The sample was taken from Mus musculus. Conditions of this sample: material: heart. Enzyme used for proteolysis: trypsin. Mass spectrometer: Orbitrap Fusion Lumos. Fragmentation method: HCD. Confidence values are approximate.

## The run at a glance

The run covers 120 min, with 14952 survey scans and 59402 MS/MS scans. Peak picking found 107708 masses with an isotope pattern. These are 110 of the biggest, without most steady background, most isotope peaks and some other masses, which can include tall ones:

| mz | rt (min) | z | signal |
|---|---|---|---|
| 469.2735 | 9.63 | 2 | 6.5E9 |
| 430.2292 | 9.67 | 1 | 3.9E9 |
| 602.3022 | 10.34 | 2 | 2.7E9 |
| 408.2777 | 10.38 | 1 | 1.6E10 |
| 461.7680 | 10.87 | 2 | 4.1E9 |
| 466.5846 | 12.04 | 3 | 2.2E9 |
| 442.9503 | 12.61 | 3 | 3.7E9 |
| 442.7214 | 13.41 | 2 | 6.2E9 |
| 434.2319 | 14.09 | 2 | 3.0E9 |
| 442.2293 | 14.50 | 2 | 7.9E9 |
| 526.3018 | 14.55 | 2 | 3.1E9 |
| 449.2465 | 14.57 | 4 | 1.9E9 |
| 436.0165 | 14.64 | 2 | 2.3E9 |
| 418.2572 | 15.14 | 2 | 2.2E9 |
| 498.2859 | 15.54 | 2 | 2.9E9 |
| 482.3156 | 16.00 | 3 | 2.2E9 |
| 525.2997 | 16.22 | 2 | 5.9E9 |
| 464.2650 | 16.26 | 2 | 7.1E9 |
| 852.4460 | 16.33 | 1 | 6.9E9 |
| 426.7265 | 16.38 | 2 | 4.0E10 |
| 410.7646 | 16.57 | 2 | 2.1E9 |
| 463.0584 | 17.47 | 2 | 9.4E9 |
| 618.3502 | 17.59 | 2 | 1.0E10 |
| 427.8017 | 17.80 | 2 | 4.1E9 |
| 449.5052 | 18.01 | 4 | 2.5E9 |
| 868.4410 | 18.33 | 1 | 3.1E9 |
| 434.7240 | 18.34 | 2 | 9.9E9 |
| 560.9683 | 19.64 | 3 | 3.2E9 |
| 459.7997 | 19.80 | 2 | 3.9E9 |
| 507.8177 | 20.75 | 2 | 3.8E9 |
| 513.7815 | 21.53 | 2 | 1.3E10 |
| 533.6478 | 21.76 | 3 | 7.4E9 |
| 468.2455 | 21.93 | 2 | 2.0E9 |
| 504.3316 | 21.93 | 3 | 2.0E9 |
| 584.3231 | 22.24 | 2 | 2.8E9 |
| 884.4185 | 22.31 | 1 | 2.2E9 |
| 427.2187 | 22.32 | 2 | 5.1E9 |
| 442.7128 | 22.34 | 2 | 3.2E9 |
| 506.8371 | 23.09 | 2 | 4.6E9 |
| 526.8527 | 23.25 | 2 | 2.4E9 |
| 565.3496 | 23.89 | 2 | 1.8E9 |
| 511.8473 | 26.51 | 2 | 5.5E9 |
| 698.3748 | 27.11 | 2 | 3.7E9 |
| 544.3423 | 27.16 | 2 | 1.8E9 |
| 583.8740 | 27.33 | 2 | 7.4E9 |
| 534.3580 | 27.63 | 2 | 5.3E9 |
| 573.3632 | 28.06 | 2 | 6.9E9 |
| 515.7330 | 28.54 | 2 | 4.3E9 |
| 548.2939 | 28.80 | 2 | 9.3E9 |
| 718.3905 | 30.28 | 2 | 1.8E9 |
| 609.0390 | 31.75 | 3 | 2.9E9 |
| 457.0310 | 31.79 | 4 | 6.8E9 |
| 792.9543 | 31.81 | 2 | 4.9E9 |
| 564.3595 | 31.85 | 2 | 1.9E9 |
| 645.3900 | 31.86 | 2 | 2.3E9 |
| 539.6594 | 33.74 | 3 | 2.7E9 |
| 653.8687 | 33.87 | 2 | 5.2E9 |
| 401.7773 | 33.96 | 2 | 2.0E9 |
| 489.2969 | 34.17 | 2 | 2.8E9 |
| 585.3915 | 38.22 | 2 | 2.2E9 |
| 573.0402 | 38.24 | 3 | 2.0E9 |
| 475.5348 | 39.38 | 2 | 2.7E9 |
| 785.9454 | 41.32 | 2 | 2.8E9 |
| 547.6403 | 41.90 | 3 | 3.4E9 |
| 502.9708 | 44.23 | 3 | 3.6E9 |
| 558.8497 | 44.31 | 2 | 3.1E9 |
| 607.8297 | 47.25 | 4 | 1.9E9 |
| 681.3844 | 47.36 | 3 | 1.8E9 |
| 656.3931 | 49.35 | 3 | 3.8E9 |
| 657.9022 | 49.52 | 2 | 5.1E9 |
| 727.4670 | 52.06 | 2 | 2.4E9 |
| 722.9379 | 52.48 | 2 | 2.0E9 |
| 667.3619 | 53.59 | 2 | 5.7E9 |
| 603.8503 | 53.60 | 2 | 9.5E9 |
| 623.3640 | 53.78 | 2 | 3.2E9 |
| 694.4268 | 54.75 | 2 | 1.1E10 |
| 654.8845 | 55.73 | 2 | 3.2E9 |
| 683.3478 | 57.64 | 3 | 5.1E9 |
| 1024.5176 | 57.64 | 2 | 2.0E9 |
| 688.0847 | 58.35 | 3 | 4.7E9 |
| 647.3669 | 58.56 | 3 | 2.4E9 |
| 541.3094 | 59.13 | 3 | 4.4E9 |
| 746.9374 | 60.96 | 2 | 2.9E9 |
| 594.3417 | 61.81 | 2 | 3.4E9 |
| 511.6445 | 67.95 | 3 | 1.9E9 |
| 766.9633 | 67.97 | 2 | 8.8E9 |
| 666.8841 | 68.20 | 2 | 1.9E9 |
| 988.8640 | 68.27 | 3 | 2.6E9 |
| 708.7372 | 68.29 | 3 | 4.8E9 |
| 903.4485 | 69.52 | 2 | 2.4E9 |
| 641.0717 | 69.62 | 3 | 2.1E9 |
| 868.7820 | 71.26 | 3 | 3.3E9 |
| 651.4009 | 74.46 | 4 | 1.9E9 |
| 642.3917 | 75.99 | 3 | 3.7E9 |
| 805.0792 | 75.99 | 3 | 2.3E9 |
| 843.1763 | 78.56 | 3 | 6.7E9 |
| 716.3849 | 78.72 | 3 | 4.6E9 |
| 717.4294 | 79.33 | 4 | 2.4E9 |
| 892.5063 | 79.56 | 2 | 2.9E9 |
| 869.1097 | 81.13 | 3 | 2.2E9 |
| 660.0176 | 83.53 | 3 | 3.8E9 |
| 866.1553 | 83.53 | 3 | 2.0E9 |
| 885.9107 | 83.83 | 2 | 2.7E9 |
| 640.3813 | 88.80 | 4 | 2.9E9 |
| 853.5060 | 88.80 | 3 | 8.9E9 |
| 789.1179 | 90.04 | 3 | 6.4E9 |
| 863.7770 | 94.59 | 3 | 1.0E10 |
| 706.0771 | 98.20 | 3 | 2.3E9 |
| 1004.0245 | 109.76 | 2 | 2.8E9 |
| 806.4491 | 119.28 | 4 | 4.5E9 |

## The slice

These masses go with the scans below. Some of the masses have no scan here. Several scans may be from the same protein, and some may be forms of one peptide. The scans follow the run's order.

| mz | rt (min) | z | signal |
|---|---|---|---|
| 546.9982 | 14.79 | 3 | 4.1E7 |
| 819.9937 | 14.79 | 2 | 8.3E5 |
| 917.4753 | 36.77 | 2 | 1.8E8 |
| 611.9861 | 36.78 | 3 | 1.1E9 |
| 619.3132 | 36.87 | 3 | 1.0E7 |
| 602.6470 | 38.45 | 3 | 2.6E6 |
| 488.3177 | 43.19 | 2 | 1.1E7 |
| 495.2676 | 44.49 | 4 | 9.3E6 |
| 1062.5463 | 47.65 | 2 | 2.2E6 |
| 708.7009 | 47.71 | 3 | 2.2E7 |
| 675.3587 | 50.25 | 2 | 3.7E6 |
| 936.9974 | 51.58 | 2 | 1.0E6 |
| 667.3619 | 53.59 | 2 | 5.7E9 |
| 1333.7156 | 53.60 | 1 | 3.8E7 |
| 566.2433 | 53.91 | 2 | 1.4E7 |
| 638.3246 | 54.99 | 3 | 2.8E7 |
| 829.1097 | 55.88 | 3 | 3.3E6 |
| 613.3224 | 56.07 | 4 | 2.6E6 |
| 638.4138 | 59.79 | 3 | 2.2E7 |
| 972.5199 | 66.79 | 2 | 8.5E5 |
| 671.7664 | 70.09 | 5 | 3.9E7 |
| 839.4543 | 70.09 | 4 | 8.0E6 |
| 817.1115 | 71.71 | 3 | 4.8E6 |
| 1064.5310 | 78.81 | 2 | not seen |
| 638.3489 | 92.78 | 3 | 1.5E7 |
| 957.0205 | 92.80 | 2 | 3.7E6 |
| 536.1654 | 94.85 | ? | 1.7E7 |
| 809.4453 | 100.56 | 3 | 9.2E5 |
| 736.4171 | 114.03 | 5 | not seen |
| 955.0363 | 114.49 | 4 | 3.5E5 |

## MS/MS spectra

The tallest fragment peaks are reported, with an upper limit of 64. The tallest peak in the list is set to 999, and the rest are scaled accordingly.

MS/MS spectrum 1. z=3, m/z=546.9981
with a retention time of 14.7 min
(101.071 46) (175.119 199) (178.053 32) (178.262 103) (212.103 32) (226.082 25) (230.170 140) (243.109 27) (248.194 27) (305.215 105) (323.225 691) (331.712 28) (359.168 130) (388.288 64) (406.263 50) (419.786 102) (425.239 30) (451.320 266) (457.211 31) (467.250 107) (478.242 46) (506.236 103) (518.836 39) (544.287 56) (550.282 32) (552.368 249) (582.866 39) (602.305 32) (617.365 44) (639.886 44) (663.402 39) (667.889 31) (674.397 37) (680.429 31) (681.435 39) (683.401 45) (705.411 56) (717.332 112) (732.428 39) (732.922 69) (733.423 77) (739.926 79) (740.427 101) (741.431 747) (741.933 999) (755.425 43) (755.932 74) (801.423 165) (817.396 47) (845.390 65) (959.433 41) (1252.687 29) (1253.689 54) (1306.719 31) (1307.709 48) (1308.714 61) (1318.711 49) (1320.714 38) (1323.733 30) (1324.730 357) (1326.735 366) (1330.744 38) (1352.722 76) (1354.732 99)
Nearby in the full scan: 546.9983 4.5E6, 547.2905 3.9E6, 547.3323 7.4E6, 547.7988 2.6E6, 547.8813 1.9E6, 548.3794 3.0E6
First choice: [TMTpro]-TK[TMTpro]PTQNSVR (high, 90%)
From: CTP synthase 1 (Ctps1, P70698) (or a close relative)
Interpreted peaks:
  175.12 y1
  801.42 y7
  305.22 tag ion
  419.79 b2++
  406.26 b1
  101.07 Imm-Q
  683.40 b7++
  639.89 b6++
  617.37 y8++
  518.84 b4++
  582.87 b5++
  674.40 b7-H2O++

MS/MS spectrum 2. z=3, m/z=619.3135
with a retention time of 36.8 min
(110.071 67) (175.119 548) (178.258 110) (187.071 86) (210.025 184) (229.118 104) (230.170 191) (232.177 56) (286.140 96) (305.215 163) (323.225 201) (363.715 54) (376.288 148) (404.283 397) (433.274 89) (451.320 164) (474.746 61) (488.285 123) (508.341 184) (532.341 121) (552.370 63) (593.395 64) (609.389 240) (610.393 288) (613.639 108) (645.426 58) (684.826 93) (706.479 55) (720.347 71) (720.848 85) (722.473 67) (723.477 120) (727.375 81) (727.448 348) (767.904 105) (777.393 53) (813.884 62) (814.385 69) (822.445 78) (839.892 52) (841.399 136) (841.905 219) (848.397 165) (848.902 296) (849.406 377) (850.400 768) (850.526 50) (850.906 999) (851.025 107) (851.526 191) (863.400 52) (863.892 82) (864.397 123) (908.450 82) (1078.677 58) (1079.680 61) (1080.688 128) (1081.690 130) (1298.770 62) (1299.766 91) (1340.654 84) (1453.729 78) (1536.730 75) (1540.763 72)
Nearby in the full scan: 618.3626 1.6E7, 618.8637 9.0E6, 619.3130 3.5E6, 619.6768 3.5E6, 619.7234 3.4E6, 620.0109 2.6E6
First choice: [TMTpro]-IGGHGAEYGAEALER, carrying a sodium ion in place of a proton (+21.982 Da) at an undetermined site (low, 40%)
From: Hemoglobin subunit alpha (Hba, P01942) (or a close relative), if the peptide is right
Interpreted peaks:
  175.12 y1
  305.22 tag ion
  488.29 y4
  532.34 b3
  613.64 prec-NH3+++
  684.83 b11++
  720.85 b12++ iso1
  908.45 y8
  727.38 y7-H2O
  720.35 b12++
  110.07 Imm-H
  474.75 b7++
  363.72 b5++

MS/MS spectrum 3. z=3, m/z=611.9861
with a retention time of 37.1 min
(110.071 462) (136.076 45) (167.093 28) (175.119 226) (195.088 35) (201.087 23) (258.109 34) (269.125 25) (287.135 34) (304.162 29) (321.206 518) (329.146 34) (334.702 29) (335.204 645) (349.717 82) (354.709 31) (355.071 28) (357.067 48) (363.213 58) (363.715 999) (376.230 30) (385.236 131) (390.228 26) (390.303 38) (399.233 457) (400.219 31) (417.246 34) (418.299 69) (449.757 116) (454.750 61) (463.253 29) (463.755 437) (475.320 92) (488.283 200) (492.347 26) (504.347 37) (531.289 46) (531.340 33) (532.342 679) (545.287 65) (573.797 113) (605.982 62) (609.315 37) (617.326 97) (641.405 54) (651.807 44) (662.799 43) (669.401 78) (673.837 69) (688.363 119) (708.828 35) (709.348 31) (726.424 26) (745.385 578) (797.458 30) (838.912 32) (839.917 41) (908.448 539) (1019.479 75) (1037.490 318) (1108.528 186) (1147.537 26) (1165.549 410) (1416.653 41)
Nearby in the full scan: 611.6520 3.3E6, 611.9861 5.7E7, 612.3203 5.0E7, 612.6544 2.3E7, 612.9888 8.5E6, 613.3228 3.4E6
First choice: [TMTpro]-IGGHGAEYGAEALER (very high, 99%)
From: Hemoglobin subunit alpha (Hba, P01942) (or a close relative)
Interpreted peaks:
  363.72 b5++
  532.34 b3
  335.20 b4++
  745.39 y7
  908.45 y8
  110.07 Imm-H
  399.23 b6++
  463.76 b7++
  1165.55 y11
  1037.49 y9
  175.12 y1
  488.28 y4
  1108.53 y10
  688.36 y6
  573.80 b9++
  617.33 y5
  475.32 b2
  669.40 b4
  1019.48 y9-H2O
  673.84 b11++
  418.30 b1
  545.29 b8++
  605.98 prec-H2O+++
  454.75 b7-H2O++
  641.41 a4
  136.08 Imm-Y
  651.81 y12++
  1416.65 y14
  390.30 a1
  504.35 a3
  609.32 b10++
  708.83 y14++
  195.09 int(GH)
  329.15 int(GAEA)
  287.14 y2-NH3
  258.11 int(GAE)
  417.25 y3
  400.22 y3-NH3
  354.71 b5-H2O++
  797.46 b6
  304.16 y2
  167.09 int(GH-CO)
  726.42 b5
  1147.54 y11-H2O
  390.23 b6-H2O++
  201.09 int(AE)

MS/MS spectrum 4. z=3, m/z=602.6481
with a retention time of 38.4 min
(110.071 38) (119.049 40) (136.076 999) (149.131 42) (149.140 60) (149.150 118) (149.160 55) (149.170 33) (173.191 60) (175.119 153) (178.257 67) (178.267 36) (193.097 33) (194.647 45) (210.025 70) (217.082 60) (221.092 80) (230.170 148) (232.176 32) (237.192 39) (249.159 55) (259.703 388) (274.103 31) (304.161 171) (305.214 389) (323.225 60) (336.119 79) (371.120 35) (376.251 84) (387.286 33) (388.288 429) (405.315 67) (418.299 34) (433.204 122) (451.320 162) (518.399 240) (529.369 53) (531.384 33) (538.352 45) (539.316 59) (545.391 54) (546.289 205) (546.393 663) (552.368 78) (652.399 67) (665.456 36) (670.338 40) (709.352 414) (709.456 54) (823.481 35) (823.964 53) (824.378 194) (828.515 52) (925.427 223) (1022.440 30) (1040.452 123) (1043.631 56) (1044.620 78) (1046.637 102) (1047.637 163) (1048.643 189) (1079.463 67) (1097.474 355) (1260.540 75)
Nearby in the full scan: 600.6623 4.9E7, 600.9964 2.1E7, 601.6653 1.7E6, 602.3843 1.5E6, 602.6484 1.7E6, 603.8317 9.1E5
First choice: K[TMTpro]LYGDTDYLEER (high, 95%)
From: CTP synthase 1 (Ctps1, P70698)
Interpreted peaks:
  136.08 Imm-Y
  546.39 b2
  709.35 y5
  305.21 tag ion
  1097.47 y9
  518.40 a2
  925.43 y7
  546.29 y4
  824.38 y6
  304.16 y2
  175.12 y1
  1040.45 y8
  433.20 y3
  221.09 int(YG)
  336.12 int(YGD)
  1260.54 y10
  1079.46 y9-H2O
  405.32 a1
  217.08 int(DT)
  709.46 b3
  529.37 b2-NH3
  193.10 int(YG-CO)
  274.10 int(GDT)
  1022.44 y8-H2O

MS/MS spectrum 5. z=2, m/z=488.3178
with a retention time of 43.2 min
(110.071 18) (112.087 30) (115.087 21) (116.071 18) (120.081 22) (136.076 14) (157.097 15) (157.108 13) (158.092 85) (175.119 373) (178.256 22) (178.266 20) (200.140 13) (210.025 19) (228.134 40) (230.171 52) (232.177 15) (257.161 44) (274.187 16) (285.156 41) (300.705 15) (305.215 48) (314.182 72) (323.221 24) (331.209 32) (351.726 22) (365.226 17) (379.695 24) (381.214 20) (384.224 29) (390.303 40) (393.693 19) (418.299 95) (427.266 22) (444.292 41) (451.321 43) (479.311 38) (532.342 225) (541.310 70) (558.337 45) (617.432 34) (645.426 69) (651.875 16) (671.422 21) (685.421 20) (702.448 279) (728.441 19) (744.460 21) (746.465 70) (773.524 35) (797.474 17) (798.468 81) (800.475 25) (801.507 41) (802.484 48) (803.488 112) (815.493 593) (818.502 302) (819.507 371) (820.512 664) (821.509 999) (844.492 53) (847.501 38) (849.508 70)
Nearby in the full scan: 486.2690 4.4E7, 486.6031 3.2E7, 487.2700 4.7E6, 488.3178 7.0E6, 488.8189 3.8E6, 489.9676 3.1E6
First choice: [TMTpro]-LGGIGVR (very low, 25%); alternatively [TMTpro]-GLGIGVR (very low, 20%)
Interpreted peaks under the best match:
  175.12 y1
  702.45 b5
  532.34 b3
  418.30 b1
  158.09 y1-NH3
  314.18 y3-NH3
  541.31 y6-NH3
  645.43 b4
  305.22 tag ion
  558.34 y6
  257.16 y2-NH3
  444.29 y4
  285.16 int(GGIG)
  228.13 int(GGI)
  390.30 a1
  479.31 prec-H2O++
  617.43 a4
  331.21 y3
  112.09 Imm-R-NH3
  427.27 y4-NH3
  274.19 y2
  157.11 y1-H2O

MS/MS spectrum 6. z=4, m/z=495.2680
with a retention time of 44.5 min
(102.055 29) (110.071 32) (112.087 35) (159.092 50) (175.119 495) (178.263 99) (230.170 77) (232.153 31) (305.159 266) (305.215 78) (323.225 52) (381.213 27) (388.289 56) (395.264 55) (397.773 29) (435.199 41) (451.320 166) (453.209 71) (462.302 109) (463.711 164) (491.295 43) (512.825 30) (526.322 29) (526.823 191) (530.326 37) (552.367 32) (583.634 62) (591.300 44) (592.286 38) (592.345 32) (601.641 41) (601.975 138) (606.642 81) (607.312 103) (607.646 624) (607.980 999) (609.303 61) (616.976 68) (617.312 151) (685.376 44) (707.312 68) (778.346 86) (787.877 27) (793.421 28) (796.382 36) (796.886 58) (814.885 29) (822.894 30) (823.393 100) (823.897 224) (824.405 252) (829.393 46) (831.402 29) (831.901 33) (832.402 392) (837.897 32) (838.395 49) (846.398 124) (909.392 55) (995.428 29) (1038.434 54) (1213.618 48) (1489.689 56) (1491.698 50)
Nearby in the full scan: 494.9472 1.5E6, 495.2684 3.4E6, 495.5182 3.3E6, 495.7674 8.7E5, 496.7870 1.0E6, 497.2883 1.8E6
First choice: [TMTpro]-WK[TMTpro]EMADRYDR (very high, 99%)
From: CTP synthase 1 (Ctps1, P70698)
Interpreted peaks:
  175.12 y1
  305.16 y4++
  526.82 b3++
  463.71 y7++
  462.30 b2++
  778.35 y6-NH3
  305.22 tag ion
  453.21 y3
  707.31 y5-NH3
  909.39 y7-NH3
  1038.43 y8-NH3
  159.09 Imm-W
  591.30 y4-H2O
  685.38 b6++
  491.30 b1
  435.20 y3-H2O
  592.29 y4-NH3
  112.09 Imm-R-NH3
  592.35 b4++
  102.06 Imm-E

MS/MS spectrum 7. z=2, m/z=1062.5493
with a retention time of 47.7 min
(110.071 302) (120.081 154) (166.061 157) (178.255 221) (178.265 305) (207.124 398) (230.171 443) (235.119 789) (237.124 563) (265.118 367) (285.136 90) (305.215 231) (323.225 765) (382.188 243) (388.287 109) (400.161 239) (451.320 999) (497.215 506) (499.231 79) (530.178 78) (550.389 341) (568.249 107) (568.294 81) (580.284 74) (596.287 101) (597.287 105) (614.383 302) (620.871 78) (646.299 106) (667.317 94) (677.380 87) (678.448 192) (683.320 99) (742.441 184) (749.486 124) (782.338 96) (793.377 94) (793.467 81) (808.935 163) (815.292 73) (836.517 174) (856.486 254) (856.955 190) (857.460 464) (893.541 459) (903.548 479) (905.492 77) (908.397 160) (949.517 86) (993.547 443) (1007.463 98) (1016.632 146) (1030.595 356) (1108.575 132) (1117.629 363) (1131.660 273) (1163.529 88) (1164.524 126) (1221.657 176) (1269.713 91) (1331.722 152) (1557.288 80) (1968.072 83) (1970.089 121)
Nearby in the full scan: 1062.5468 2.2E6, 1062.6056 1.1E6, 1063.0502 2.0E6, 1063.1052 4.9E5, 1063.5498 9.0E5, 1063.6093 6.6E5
First choice: TYFPHFDVSHGSAQVK[TMTpro] (very high, 99%)
From: Hemoglobin subunit alpha (Hba, P01942) (or a close relative)
Interpreted peaks:
  451.32 y1
  237.12 a2
  497.22 int(PHFD)
  893.54 y6
  265.12 b2
  1117.63 y8
  1030.60 y7
  550.39 y2
  110.07 Imm-H
  382.19 int(FPH)
  400.16 int(HFD)
  305.22 tag ion
  678.45 y3
  856.96 y13++
  836.52 y5
  908.40 b7
  120.08 Imm-F
  1331.72 y10
  749.49 y4
  646.30 b5
  596.29 int(PHFDV)
  683.32 int(PHFDVS)
  1007.46 b8
  499.23 int(HFDV)

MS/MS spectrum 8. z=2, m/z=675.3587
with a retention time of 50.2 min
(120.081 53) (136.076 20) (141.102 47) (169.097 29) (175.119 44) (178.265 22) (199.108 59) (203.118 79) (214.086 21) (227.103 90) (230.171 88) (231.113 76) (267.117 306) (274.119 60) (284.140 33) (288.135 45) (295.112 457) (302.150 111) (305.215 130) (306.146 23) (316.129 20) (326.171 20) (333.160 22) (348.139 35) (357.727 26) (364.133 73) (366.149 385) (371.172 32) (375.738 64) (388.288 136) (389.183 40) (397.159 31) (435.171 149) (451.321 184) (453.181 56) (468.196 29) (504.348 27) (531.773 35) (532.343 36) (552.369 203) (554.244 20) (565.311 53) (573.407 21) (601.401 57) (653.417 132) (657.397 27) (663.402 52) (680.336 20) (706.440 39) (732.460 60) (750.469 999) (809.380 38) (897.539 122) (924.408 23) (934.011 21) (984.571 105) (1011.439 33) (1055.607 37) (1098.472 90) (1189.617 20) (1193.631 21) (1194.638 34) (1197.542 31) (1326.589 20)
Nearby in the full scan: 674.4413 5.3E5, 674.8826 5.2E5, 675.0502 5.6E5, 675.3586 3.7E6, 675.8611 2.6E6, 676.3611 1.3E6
First choice: M[Oxidation]FASFPTTK[TMTpro] (very high, 99%)
From: Hemoglobin subunit alpha (Hba, P01942) (or a close relative)
Interpreted peaks:
  750.47 y4
  295.11 b2
  366.15 b3
  267.12 a2
  552.37 y2
  451.32 y1
  435.17 b4-H2O
  653.42 y3
  305.22 tag ion
  897.54 y5
  302.15 b3-CH4SO
  984.57 y6
  231.11 b2-CH4SO
  375.74 y4++
  732.46 y4-H2O
  199.11 int(PT)
  453.18 b4
  120.08 Imm-F
  288.14 int(FAS-H2O)
  389.18 b4-CH4SO
  1055.61 y7
  348.14 b3-H2O
  306.15 int(FAS)

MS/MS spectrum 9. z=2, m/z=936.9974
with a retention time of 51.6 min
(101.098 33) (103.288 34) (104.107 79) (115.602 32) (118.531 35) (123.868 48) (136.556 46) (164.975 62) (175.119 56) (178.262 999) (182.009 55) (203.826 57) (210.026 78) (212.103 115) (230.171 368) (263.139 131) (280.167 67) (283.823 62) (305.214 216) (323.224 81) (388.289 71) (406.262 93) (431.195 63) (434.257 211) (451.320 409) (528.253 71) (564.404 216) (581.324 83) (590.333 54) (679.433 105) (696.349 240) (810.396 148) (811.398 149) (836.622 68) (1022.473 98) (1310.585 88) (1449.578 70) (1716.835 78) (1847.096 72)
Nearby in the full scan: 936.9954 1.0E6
First choice: [TMTpro]-EFDNPDTADLK[TMTpro] (very high, 99%)
From: RCC1 and BTB domain-containing protein 2 (Rcbtb2, Q99LJ7)
Interpreted peaks:
  451.32 y1
  696.35 b3
  564.40 y2
  305.21 tag ion
  434.26 b1
  811.40 b4 iso1
  810.40 b4
  679.43 y3
  1022.47 b6
  406.26 a1
  581.32 b2

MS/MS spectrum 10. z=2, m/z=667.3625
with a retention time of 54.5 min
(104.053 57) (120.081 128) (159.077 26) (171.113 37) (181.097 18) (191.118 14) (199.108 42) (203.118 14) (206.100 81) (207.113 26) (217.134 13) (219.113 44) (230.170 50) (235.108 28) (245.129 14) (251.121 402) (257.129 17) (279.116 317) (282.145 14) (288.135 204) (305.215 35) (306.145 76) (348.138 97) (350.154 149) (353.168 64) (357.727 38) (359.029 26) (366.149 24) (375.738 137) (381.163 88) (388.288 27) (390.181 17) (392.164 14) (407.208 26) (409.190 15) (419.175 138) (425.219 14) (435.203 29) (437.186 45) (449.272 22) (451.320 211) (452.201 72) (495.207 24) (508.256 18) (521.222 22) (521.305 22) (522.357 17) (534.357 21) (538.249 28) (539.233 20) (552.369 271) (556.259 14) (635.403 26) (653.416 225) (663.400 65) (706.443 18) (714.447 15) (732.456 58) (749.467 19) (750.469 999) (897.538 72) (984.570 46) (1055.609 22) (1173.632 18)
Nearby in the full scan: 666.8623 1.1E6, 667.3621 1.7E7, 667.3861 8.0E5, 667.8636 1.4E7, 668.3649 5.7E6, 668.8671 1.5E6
Compared with scan 8, this peptide measures about 15.99 Da lighter. Recurring here: scan 8's y1, y2, y3, y4, y4++, y5, y6 and y7. Shifted by that mass: scan 8's b2 to 279.12, b3 to 350.15, b4 to 437.19.
First choice: MFASFPTTK[TMTpro] (very high, 99%)
From: Hemoglobin subunit alpha (Hba, P01942) (or a close relative)
Interpreted peaks:
  750.47 y4
  251.12 a2
  279.12 b2
  552.37 y2
  653.42 y3
  451.32 y1
  288.14 int(FAS-H2O)
  350.15 b3
  419.18 b4-H2O
  375.74 y4++
  120.08 Imm-F
  306.15 int(FAS)
  897.54 y5
  732.46 y4-H2O
  104.05 Imm-M
  984.57 y6
  437.19 b4
  219.11 int(FA)
  199.11 int(PT)
  171.11 int(PT-CO)
  305.22 tag ion
  235.11 int(SF)
  635.40 y3-H2O
  159.08 int(AS)
  207.11 int(SF-CO)
  1055.61 y7
  449.27 y5++
  534.36 y2-H2O
  181.10 int(PT-H2O)
  409.19 a4
  245.13 int(FP)
  191.12 int(FA-CO)
  217.13 int(FP-CO)

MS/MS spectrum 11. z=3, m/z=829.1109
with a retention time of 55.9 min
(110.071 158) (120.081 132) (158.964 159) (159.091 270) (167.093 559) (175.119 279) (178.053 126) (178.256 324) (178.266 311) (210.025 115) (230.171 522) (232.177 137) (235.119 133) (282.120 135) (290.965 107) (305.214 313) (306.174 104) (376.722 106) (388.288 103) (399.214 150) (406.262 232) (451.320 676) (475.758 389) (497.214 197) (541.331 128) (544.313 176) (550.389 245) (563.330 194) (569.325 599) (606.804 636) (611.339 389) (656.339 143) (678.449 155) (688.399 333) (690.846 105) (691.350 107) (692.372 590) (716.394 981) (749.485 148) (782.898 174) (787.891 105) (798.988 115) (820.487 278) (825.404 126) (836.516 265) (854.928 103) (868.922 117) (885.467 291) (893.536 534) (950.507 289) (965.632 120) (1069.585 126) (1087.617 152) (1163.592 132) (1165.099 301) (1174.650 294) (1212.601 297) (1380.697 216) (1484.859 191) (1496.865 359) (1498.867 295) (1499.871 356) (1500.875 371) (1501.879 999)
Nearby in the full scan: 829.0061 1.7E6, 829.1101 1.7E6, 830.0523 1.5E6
First choice: [TMTpro]-TYFPHFDVSHGSAQVK[TMTpro]G (very high, 98%)
From: Hemoglobin subunit alpha (Hba, P01942) (or a close relative)
Interpreted peaks:
  716.39 b3
  606.80 b7++
  569.33 b2
  893.54 y6
  475.76 b5++
  688.40 a3
  305.21 tag ion
  1212.60 b7
  1174.65 y9
  885.47 y14++
  950.51 b5
  406.26 b1
  1380.70 b9-H2O
  497.21 int(PHFD)
  544.31 y8++
  110.07 Imm-H
  1087.62 y8
  656.34 b8++
  282.12 int(SHG)
  120.08 Imm-F
  541.33 a2
  691.35 b9-H2O++ iso1
  787.89 b11-H2O++
  690.85 b9-H2O++

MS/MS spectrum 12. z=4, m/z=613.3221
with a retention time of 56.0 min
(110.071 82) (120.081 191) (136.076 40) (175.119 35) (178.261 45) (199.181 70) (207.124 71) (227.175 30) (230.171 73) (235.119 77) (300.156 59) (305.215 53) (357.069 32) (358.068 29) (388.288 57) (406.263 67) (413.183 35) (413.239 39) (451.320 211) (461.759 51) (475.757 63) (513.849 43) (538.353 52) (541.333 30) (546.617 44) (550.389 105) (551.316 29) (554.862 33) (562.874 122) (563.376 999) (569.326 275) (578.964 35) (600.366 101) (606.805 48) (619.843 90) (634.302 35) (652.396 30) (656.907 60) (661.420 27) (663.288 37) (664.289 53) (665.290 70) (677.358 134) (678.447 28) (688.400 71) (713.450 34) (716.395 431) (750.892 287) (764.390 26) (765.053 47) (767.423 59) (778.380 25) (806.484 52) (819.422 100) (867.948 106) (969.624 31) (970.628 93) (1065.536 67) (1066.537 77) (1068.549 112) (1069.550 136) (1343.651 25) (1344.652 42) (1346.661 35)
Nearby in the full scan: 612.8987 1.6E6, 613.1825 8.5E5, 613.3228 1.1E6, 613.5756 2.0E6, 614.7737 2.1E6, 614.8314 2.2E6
First choice: no reliable match

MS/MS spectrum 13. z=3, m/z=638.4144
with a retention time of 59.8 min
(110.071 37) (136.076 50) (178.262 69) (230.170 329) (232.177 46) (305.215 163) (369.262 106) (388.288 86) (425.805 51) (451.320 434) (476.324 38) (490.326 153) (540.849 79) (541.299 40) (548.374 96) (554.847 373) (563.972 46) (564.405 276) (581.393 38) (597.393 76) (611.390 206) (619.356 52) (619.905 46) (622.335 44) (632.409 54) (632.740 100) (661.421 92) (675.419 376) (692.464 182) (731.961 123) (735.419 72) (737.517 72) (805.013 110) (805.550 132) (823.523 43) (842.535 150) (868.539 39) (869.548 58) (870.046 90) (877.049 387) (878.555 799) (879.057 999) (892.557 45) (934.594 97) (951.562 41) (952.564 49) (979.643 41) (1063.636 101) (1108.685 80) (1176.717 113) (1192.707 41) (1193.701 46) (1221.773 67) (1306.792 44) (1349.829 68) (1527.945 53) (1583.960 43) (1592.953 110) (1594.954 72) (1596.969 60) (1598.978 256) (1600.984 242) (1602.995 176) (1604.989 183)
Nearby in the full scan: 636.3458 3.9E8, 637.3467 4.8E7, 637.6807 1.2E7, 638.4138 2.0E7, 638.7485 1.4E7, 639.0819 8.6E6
First choice: [TMTpro]-K[TMTpro]LEELQLK[TMTpro] (very high, 99%)
From: Serine/threonine-protein phosphatase 2A 56 kDa regulatory subunit alpha isoform (Ppp2r5a, Q6PD03)
Interpreted peaks:
  451.32 y1
  675.42 b6++
  554.85 b4++
  564.41 y2
  611.39 b5++
  692.46 y3
  305.22 tag ion
  490.33 b3++
  805.55 y4
  731.96 b7++
  1176.72 y7
  369.26 b1++
  1063.64 y6
  632.74 prec-NH3+++
  934.59 y5
  1108.69 b4
  737.52 b1
  1349.83 b6
  1221.77 b5
  632.41 prec-H2O+++
  425.81 b2++
  979.64 b3

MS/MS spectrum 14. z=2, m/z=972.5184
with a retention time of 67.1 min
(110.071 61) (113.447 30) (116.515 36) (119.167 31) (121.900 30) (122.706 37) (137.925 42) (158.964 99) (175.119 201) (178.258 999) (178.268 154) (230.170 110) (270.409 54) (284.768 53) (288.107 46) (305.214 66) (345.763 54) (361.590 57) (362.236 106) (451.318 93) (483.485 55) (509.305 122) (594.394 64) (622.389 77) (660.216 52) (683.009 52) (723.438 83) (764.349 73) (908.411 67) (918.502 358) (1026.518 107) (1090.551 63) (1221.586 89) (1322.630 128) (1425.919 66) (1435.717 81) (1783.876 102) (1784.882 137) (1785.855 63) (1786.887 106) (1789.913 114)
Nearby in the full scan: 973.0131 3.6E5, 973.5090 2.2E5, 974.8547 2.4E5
First choice: [TMTpro]-GFLTMGDSQVSAVATR (high, 90%)
From: Isoform 3 of Titin (Ttn, A2ASS6-3) (or a close relative)
Interpreted peaks:
  918.50 y9
  175.12 y1
  1322.63 y13
  509.31 b2
  1026.52 b7
  362.24 b1
  1221.59 y12
  723.44 b4
  1435.72 y14
  622.39 b3
  305.21 tag ion
  594.39 a3
  1090.55 y11

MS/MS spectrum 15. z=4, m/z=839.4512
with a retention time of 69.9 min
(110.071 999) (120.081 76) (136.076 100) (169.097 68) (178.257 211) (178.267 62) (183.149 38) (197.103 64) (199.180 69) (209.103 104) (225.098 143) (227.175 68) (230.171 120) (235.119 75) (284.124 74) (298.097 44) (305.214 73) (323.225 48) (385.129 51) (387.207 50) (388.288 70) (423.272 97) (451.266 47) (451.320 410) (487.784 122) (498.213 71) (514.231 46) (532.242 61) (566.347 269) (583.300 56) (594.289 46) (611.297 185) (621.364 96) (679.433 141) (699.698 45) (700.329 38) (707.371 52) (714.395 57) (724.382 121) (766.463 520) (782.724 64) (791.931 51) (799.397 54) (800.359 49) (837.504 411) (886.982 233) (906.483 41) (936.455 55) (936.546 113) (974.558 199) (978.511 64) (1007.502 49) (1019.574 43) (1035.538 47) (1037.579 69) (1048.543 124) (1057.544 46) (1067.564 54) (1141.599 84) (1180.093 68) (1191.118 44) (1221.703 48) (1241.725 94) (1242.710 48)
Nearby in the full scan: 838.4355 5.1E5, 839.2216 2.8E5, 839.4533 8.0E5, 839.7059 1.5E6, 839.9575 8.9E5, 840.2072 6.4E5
First choice: LLSHC[Carbamidomethyl]LLVTLASHHPADFTPAVHASLDK[TMTpro] (very high, 99%)
From: Hemoglobin subunit alpha (Hba, P01942) (or a close relative)
Interpreted peaks:
  110.07 Imm-H
  766.46 y4
  837.50 y5
  451.32 y1
  566.35 y2
  886.98 y14++
  974.56 y6
  611.30 b5
  225.10 int(SH)
  679.43 y3
  1048.54 b19-H2O++
  487.78 y6++
  724.38 b6
  936.55 b8
  209.10 int(HA)
  423.27 a4
  621.36 y9++
  1241.73 y9
  1141.60 b21++
  120.08 Imm-F
  235.12 int(HP)
  284.12 int(PAD)
  305.21 tag ion
  498.21 int(LSHC[Carbamidomethyl])
  199.18 a2
  1037.58 b9
  227.18 b2
  169.10 int(PA)
  197.10 int(SH-CO)
  532.24 int(PADFT)
  714.40 b13-H2O++
  583.30 a5
  1067.56 y17++
  385.13 int(SHC[Carbamidomethyl])
  791.93 b14++
  387.21 int(C[Carbamidomethyl]LL)
  1221.70 b11
  451.27 b4
  1057.54 b19++
  1191.12 b22++
  298.10 int(HC[Carbamidomethyl])
  1019.57 b9-H2O

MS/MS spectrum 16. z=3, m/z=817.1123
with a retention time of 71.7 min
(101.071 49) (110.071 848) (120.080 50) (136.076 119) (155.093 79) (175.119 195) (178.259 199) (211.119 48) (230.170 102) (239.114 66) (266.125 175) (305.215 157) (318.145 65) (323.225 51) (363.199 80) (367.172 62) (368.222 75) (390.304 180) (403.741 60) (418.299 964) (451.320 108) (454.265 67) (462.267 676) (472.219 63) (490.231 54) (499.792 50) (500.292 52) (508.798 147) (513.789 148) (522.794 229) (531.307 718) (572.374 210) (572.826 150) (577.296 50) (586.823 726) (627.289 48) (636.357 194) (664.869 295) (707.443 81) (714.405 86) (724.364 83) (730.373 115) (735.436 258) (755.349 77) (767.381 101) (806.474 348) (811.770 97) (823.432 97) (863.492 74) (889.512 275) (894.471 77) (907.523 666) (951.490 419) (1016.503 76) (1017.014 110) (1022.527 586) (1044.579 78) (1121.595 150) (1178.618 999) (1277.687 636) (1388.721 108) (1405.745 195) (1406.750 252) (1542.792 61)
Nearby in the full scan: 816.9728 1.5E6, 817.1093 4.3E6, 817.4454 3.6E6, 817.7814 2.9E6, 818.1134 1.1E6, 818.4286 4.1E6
First choice: [TMTpro]-LPGYATHQVGVAGAVFDVSTR (very high, 99%)
From: Nucleoside diphosphate-linked moiety X motif 6 (Nudt6, Q8CH40)
Interpreted peaks:
  1178.62 y12
  418.30 b1
  110.07 Imm-H
  586.82 b8++
  462.27 y4
  907.52 b6
  1277.69 y13
  1022.53 y10
  951.49 y9
  806.47 b5
  664.87 b10++
  889.51 b6-H2O
  735.44 b4
  1406.75 y14 iso1
  522.79 b7++
  572.37 b3
  1405.75 y14
  175.12 y1
  636.36 b9++
  390.30 a1
  266.13 int(HQ)
  305.22 tag ion
  1121.60 y11
  513.79 b7-H2O++
  136.08 Imm-Y
  1388.72 y14-NH3
  823.43 y7
  714.41 b11++
  724.36 y6
  707.44 a4
  363.20 y3
  1044.58 b7
  894.47 y8
  863.49 b15++
  239.11 int(TH)
  318.15 int(PGY)
  367.17 int(THQ)
  1542.79 y15
  490.23 int(PGYAT)
  120.08 Imm-F
  577.30 y5
  101.07 Imm-Q
  627.29 int(PGYATH)
  211.12 int(TH-CO)

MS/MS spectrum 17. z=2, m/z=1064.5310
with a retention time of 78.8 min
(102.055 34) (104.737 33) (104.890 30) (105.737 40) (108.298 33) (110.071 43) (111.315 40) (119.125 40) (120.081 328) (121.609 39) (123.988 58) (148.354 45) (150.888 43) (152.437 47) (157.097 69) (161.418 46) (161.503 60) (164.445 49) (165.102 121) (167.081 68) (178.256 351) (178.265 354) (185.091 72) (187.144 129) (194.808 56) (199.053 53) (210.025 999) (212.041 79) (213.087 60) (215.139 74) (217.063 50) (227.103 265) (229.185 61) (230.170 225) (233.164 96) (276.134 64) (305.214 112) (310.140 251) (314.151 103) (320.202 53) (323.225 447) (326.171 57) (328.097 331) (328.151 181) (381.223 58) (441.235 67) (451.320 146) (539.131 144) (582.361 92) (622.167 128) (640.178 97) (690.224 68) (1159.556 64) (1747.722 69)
First choice: unassigned

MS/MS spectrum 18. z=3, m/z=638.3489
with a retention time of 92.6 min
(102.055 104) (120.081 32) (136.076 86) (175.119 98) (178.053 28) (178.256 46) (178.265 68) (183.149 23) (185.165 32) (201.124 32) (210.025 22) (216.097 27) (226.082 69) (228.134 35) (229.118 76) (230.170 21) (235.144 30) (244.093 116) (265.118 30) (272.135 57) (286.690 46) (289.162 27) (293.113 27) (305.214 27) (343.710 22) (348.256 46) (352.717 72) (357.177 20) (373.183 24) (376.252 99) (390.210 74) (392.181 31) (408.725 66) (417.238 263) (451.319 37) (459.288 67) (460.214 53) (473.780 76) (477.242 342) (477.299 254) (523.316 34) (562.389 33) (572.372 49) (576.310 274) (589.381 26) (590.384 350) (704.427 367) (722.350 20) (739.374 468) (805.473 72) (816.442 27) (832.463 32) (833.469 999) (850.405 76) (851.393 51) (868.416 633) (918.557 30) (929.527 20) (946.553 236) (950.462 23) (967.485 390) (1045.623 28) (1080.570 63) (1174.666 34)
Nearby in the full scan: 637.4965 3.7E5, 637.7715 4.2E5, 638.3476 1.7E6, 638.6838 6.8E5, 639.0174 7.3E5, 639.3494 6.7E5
First choice: [TMTpro]-ATLNELVEYVSTNR (very high, 99%)
From: Serine/threonine-protein phosphatase 2A 56 kDa regulatory subunit alpha isoform (Ppp2r5a, Q6PD03)
Interpreted peaks:
  833.47 b5
  868.42 y7
  739.37 y6
  967.49 y8
  704.43 b4
  590.38 b3
  477.24 y4
  576.31 y5
  477.30 b2
  946.55 b6
  244.09 int(NE)
  102.06 Imm-E
  376.25 b1
  175.12 y1
  136.08 Imm-Y
  229.12 int(VE)
  850.41 y7-H2O
  390.21 y3
  805.47 a5
  226.08 int(NE-H2O)
  459.29 b2-H2O
  1080.57 y9
  272.14 y2-NH3
  460.21 y4-NH3
  851.39 y7-NH3
  572.37 b3-H2O
  348.26 a1
  228.13 int(LN)
  1174.67 b8
  562.39 a3
  201.12 int(VE-CO)
  392.18 int(VEY)
  265.12 int(EY-CO)
  918.56 a6
  1045.62 b7
  216.10 int(TN)
  816.44 b5-NH3
  305.21 tag ion
  289.16 y2
  293.11 int(EY)
  373.18 y3-NH3
  950.46 y8-NH3
  357.18 int(LNE)
  722.35 y6-NH3
  929.53 b6-NH3

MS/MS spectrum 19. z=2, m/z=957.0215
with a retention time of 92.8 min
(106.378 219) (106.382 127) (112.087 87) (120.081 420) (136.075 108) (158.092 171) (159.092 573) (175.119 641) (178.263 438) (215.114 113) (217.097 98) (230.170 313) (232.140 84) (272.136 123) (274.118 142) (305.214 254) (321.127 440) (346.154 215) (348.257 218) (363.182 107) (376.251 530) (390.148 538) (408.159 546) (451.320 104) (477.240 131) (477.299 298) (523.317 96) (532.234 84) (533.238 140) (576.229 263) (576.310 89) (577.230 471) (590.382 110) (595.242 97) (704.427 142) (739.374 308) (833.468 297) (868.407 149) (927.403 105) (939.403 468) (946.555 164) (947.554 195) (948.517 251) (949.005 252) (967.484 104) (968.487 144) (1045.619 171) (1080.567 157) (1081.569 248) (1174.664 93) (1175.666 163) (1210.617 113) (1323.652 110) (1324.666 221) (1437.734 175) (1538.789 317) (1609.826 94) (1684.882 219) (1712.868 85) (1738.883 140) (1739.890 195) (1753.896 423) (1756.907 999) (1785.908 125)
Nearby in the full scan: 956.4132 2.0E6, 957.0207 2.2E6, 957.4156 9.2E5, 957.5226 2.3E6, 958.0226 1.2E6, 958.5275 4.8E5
Same neutral mass as scan 18, in a different charge state and at about the same time. Recurring here: that scan's b8, y1, y4, y5, y6, y7, y8 and y9.
First choice: [TMTpro]-ATLNELVEYVSTNR (very high, 99%)
From: Serine/threonine-protein phosphatase 2A 56 kDa regulatory subunit alpha isoform (Ppp2r5a, Q6PD03)
Interpreted peaks:
  175.12 y1
  376.25 b1
  739.37 y6
  477.30 b2
  833.47 b5
  305.21 tag ion
  348.26 a1
  947.55 b6 iso1
  1045.62 b7
  158.09 y1-NH3
  946.56 b6
  1080.57 y9
  868.41 y7
  704.43 b4
  477.24 y4
  272.14 y2-NH3
  590.38 b3
  1323.65 y11
  136.08 Imm-Y
  967.48 y8
  1174.66 b8
  576.31 y5
  112.09 Imm-R-NH3

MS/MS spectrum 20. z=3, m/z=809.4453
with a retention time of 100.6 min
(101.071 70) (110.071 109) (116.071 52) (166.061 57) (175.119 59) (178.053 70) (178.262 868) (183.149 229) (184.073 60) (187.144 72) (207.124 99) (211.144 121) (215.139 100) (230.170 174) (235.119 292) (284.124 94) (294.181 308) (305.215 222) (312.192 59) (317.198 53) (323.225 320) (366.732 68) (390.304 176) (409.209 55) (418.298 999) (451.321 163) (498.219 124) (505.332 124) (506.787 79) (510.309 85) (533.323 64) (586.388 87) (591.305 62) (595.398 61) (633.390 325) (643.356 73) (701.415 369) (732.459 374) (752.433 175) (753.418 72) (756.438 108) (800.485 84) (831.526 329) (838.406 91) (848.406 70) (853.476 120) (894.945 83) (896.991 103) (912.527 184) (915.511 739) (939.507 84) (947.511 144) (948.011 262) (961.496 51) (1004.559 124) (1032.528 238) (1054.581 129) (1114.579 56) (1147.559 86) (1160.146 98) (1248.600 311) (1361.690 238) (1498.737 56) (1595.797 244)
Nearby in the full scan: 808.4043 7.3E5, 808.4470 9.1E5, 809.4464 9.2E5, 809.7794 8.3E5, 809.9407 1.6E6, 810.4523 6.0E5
First choice: [TMTpro]-TVQVVPHITDAIQEWVMR (very high, 99%)
From: CTP synthase 1 (Ctps1, P70698)
Interpreted peaks:
  732.46 b4
  831.53 b5
  633.39 b3
  1248.60 y10
  1595.80 y13
  1032.53 y8
  1361.69 y11
  305.22 tag ion
  505.33 b2
  110.07 Imm-H
  1147.56 y9
  848.41 y6
  101.07 Imm-Q
  533.32 b7++
  591.31 y4
  175.12 y1
  1498.74 y12
  961.50 y7

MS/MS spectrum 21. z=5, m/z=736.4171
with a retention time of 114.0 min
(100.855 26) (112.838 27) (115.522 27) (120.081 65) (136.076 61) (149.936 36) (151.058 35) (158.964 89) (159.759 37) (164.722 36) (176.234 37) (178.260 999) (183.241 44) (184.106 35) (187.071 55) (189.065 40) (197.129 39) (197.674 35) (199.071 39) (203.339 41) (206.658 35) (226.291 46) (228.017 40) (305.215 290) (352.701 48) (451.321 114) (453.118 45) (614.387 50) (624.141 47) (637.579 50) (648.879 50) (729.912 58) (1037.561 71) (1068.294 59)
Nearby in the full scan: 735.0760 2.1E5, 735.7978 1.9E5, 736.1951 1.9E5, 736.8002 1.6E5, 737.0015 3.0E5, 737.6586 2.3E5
First choice: no peptide assigned

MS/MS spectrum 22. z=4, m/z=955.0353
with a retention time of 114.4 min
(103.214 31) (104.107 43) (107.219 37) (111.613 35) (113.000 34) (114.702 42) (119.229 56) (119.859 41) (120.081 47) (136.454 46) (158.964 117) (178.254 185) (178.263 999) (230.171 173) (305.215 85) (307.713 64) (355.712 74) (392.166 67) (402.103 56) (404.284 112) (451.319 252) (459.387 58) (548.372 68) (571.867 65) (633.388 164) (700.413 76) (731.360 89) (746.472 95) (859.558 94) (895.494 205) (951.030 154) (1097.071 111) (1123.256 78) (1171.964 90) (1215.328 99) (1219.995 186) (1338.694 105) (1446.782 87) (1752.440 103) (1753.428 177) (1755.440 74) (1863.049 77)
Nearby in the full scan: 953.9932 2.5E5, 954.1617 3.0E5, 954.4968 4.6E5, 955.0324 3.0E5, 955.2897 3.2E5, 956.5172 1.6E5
First choice: [TMTpro]-VTQILQSPAFREDLEC[Carbamidomethyl]LIQEQMK[TMTpro]K[TMTpro] (high, 90%)
From: Gamma-adducin (Add3, Q9QYB5)
Interpreted peaks:
  451.32 y1
  895.49 b13++
  633.39 b3
  404.28 b1
  746.47 b4
  859.56 b5
  305.22 tag ion
  700.41 y6++
  571.87 y4++
  120.08 Imm-F

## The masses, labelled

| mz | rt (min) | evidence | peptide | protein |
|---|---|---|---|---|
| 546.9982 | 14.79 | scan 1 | [TMTpro]-TK[TMTpro]PTQNSVR | Ctps1 (or a close relative) |
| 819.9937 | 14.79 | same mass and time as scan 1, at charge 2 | [TMTpro]-TK[TMTpro]PTQNSVR | Ctps1 (or a close relative) |
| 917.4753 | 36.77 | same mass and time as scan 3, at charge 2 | [TMTpro]-IGGHGAEYGAEALER | Hba (or a close relative) |
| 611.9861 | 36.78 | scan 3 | [TMTpro]-IGGHGAEYGAEALER | Hba (or a close relative) |
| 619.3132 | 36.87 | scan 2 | [TMTpro]-IGGHGAEYGAEALER, carrying a sodium ion in place of a proton (+21.982 Da) at an undetermined site (only a guess) | Hba (or a close relative), if the peptide is right |
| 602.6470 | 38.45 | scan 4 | K[TMTpro]LYGDTDYLEER | Ctps1 |
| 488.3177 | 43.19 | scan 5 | [TMTpro]-LGGIGVR (only a guess) | - |
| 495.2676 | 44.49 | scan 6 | [TMTpro]-WK[TMTpro]EMADRYDR | Ctps1 |
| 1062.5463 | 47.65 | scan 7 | TYFPHFDVSHGSAQVK[TMTpro] | Hba (or a close relative) |
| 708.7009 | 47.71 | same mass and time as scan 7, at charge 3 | TYFPHFDVSHGSAQVK[TMTpro] | Hba (or a close relative) |
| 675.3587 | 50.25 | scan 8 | M[Oxidation]FASFPTTK[TMTpro] | Hba (or a close relative) |
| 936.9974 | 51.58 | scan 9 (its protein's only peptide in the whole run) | [TMTpro]-EFDNPDTADLK[TMTpro] | Rcbtb2 (rests on one peptide) |
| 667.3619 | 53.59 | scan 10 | MFASFPTTK[TMTpro] | Hba (or a close relative) |
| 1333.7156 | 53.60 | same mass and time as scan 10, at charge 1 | MFASFPTTK[TMTpro] | Hba (or a close relative) |
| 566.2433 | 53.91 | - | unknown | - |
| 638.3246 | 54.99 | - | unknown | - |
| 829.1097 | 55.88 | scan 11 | [TMTpro]-TYFPHFDVSHGSAQVK[TMTpro]G | Hba (or a close relative) |
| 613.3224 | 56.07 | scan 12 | unknown | - |
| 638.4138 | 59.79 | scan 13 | [TMTpro]-K[TMTpro]LEELQLK[TMTpro] | Ppp2r5a |
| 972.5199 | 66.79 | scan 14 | [TMTpro]-GFLTMGDSQVSAVATR | Ttn (or a close relative) |
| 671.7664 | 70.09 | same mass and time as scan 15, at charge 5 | LLSHC[Carbamidomethyl]LLVTLASHHPADFTPAVHASLDK[TMTpro] | Hba (or a close relative) |
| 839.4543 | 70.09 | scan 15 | LLSHC[Carbamidomethyl]LLVTLASHHPADFTPAVHASLDK[TMTpro] | Hba (or a close relative) |
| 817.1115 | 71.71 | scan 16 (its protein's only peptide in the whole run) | [TMTpro]-LPGYATHQVGVAGAVFDVSTR | Nudt6 (rests on one peptide) |
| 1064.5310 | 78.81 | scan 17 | unknown | - |
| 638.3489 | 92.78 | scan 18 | [TMTpro]-ATLNELVEYVSTNR | Ppp2r5a |
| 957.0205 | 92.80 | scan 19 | [TMTpro]-ATLNELVEYVSTNR | Ppp2r5a |
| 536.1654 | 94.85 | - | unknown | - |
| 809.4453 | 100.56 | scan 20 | [TMTpro]-TVQVVPHITDAIQEWVMR | Ctps1 |
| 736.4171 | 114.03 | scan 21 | unknown | - |
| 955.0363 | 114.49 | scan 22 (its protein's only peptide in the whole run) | [TMTpro]-VTQILQSPAFREDLEC[Carbamidomethyl]LIQEQMK[TMTpro]K[TMTpro] | Add3 (rests on one peptide) |

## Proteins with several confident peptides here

- Scans 1, 4, 6 and 20: 4 peptides of CTP synthase 1 (Ctps1, P70698). These scans cover residues 110-127, 194-202, 285-294 and 466-477 of its 591 residues. 1 of the peptides could also come from a close relative.
- Scans 3, 7, 8, 10, 11 and 15: 5 peptides of Hemoglobin subunit alpha (Hba, P01942). These scans cover residues 18-58 and 101-128 of its 142 residues. Scan 2 may belong here too.
- Scans 13, 18 and 19: 2 peptides of Serine/threonine-protein phosphatase 2A 56 kDa regulatory subunit alpha isoform (Ppp2r5a, Q6PD03). These scans cover residues 99-112 and 457-464 of its 486 residues.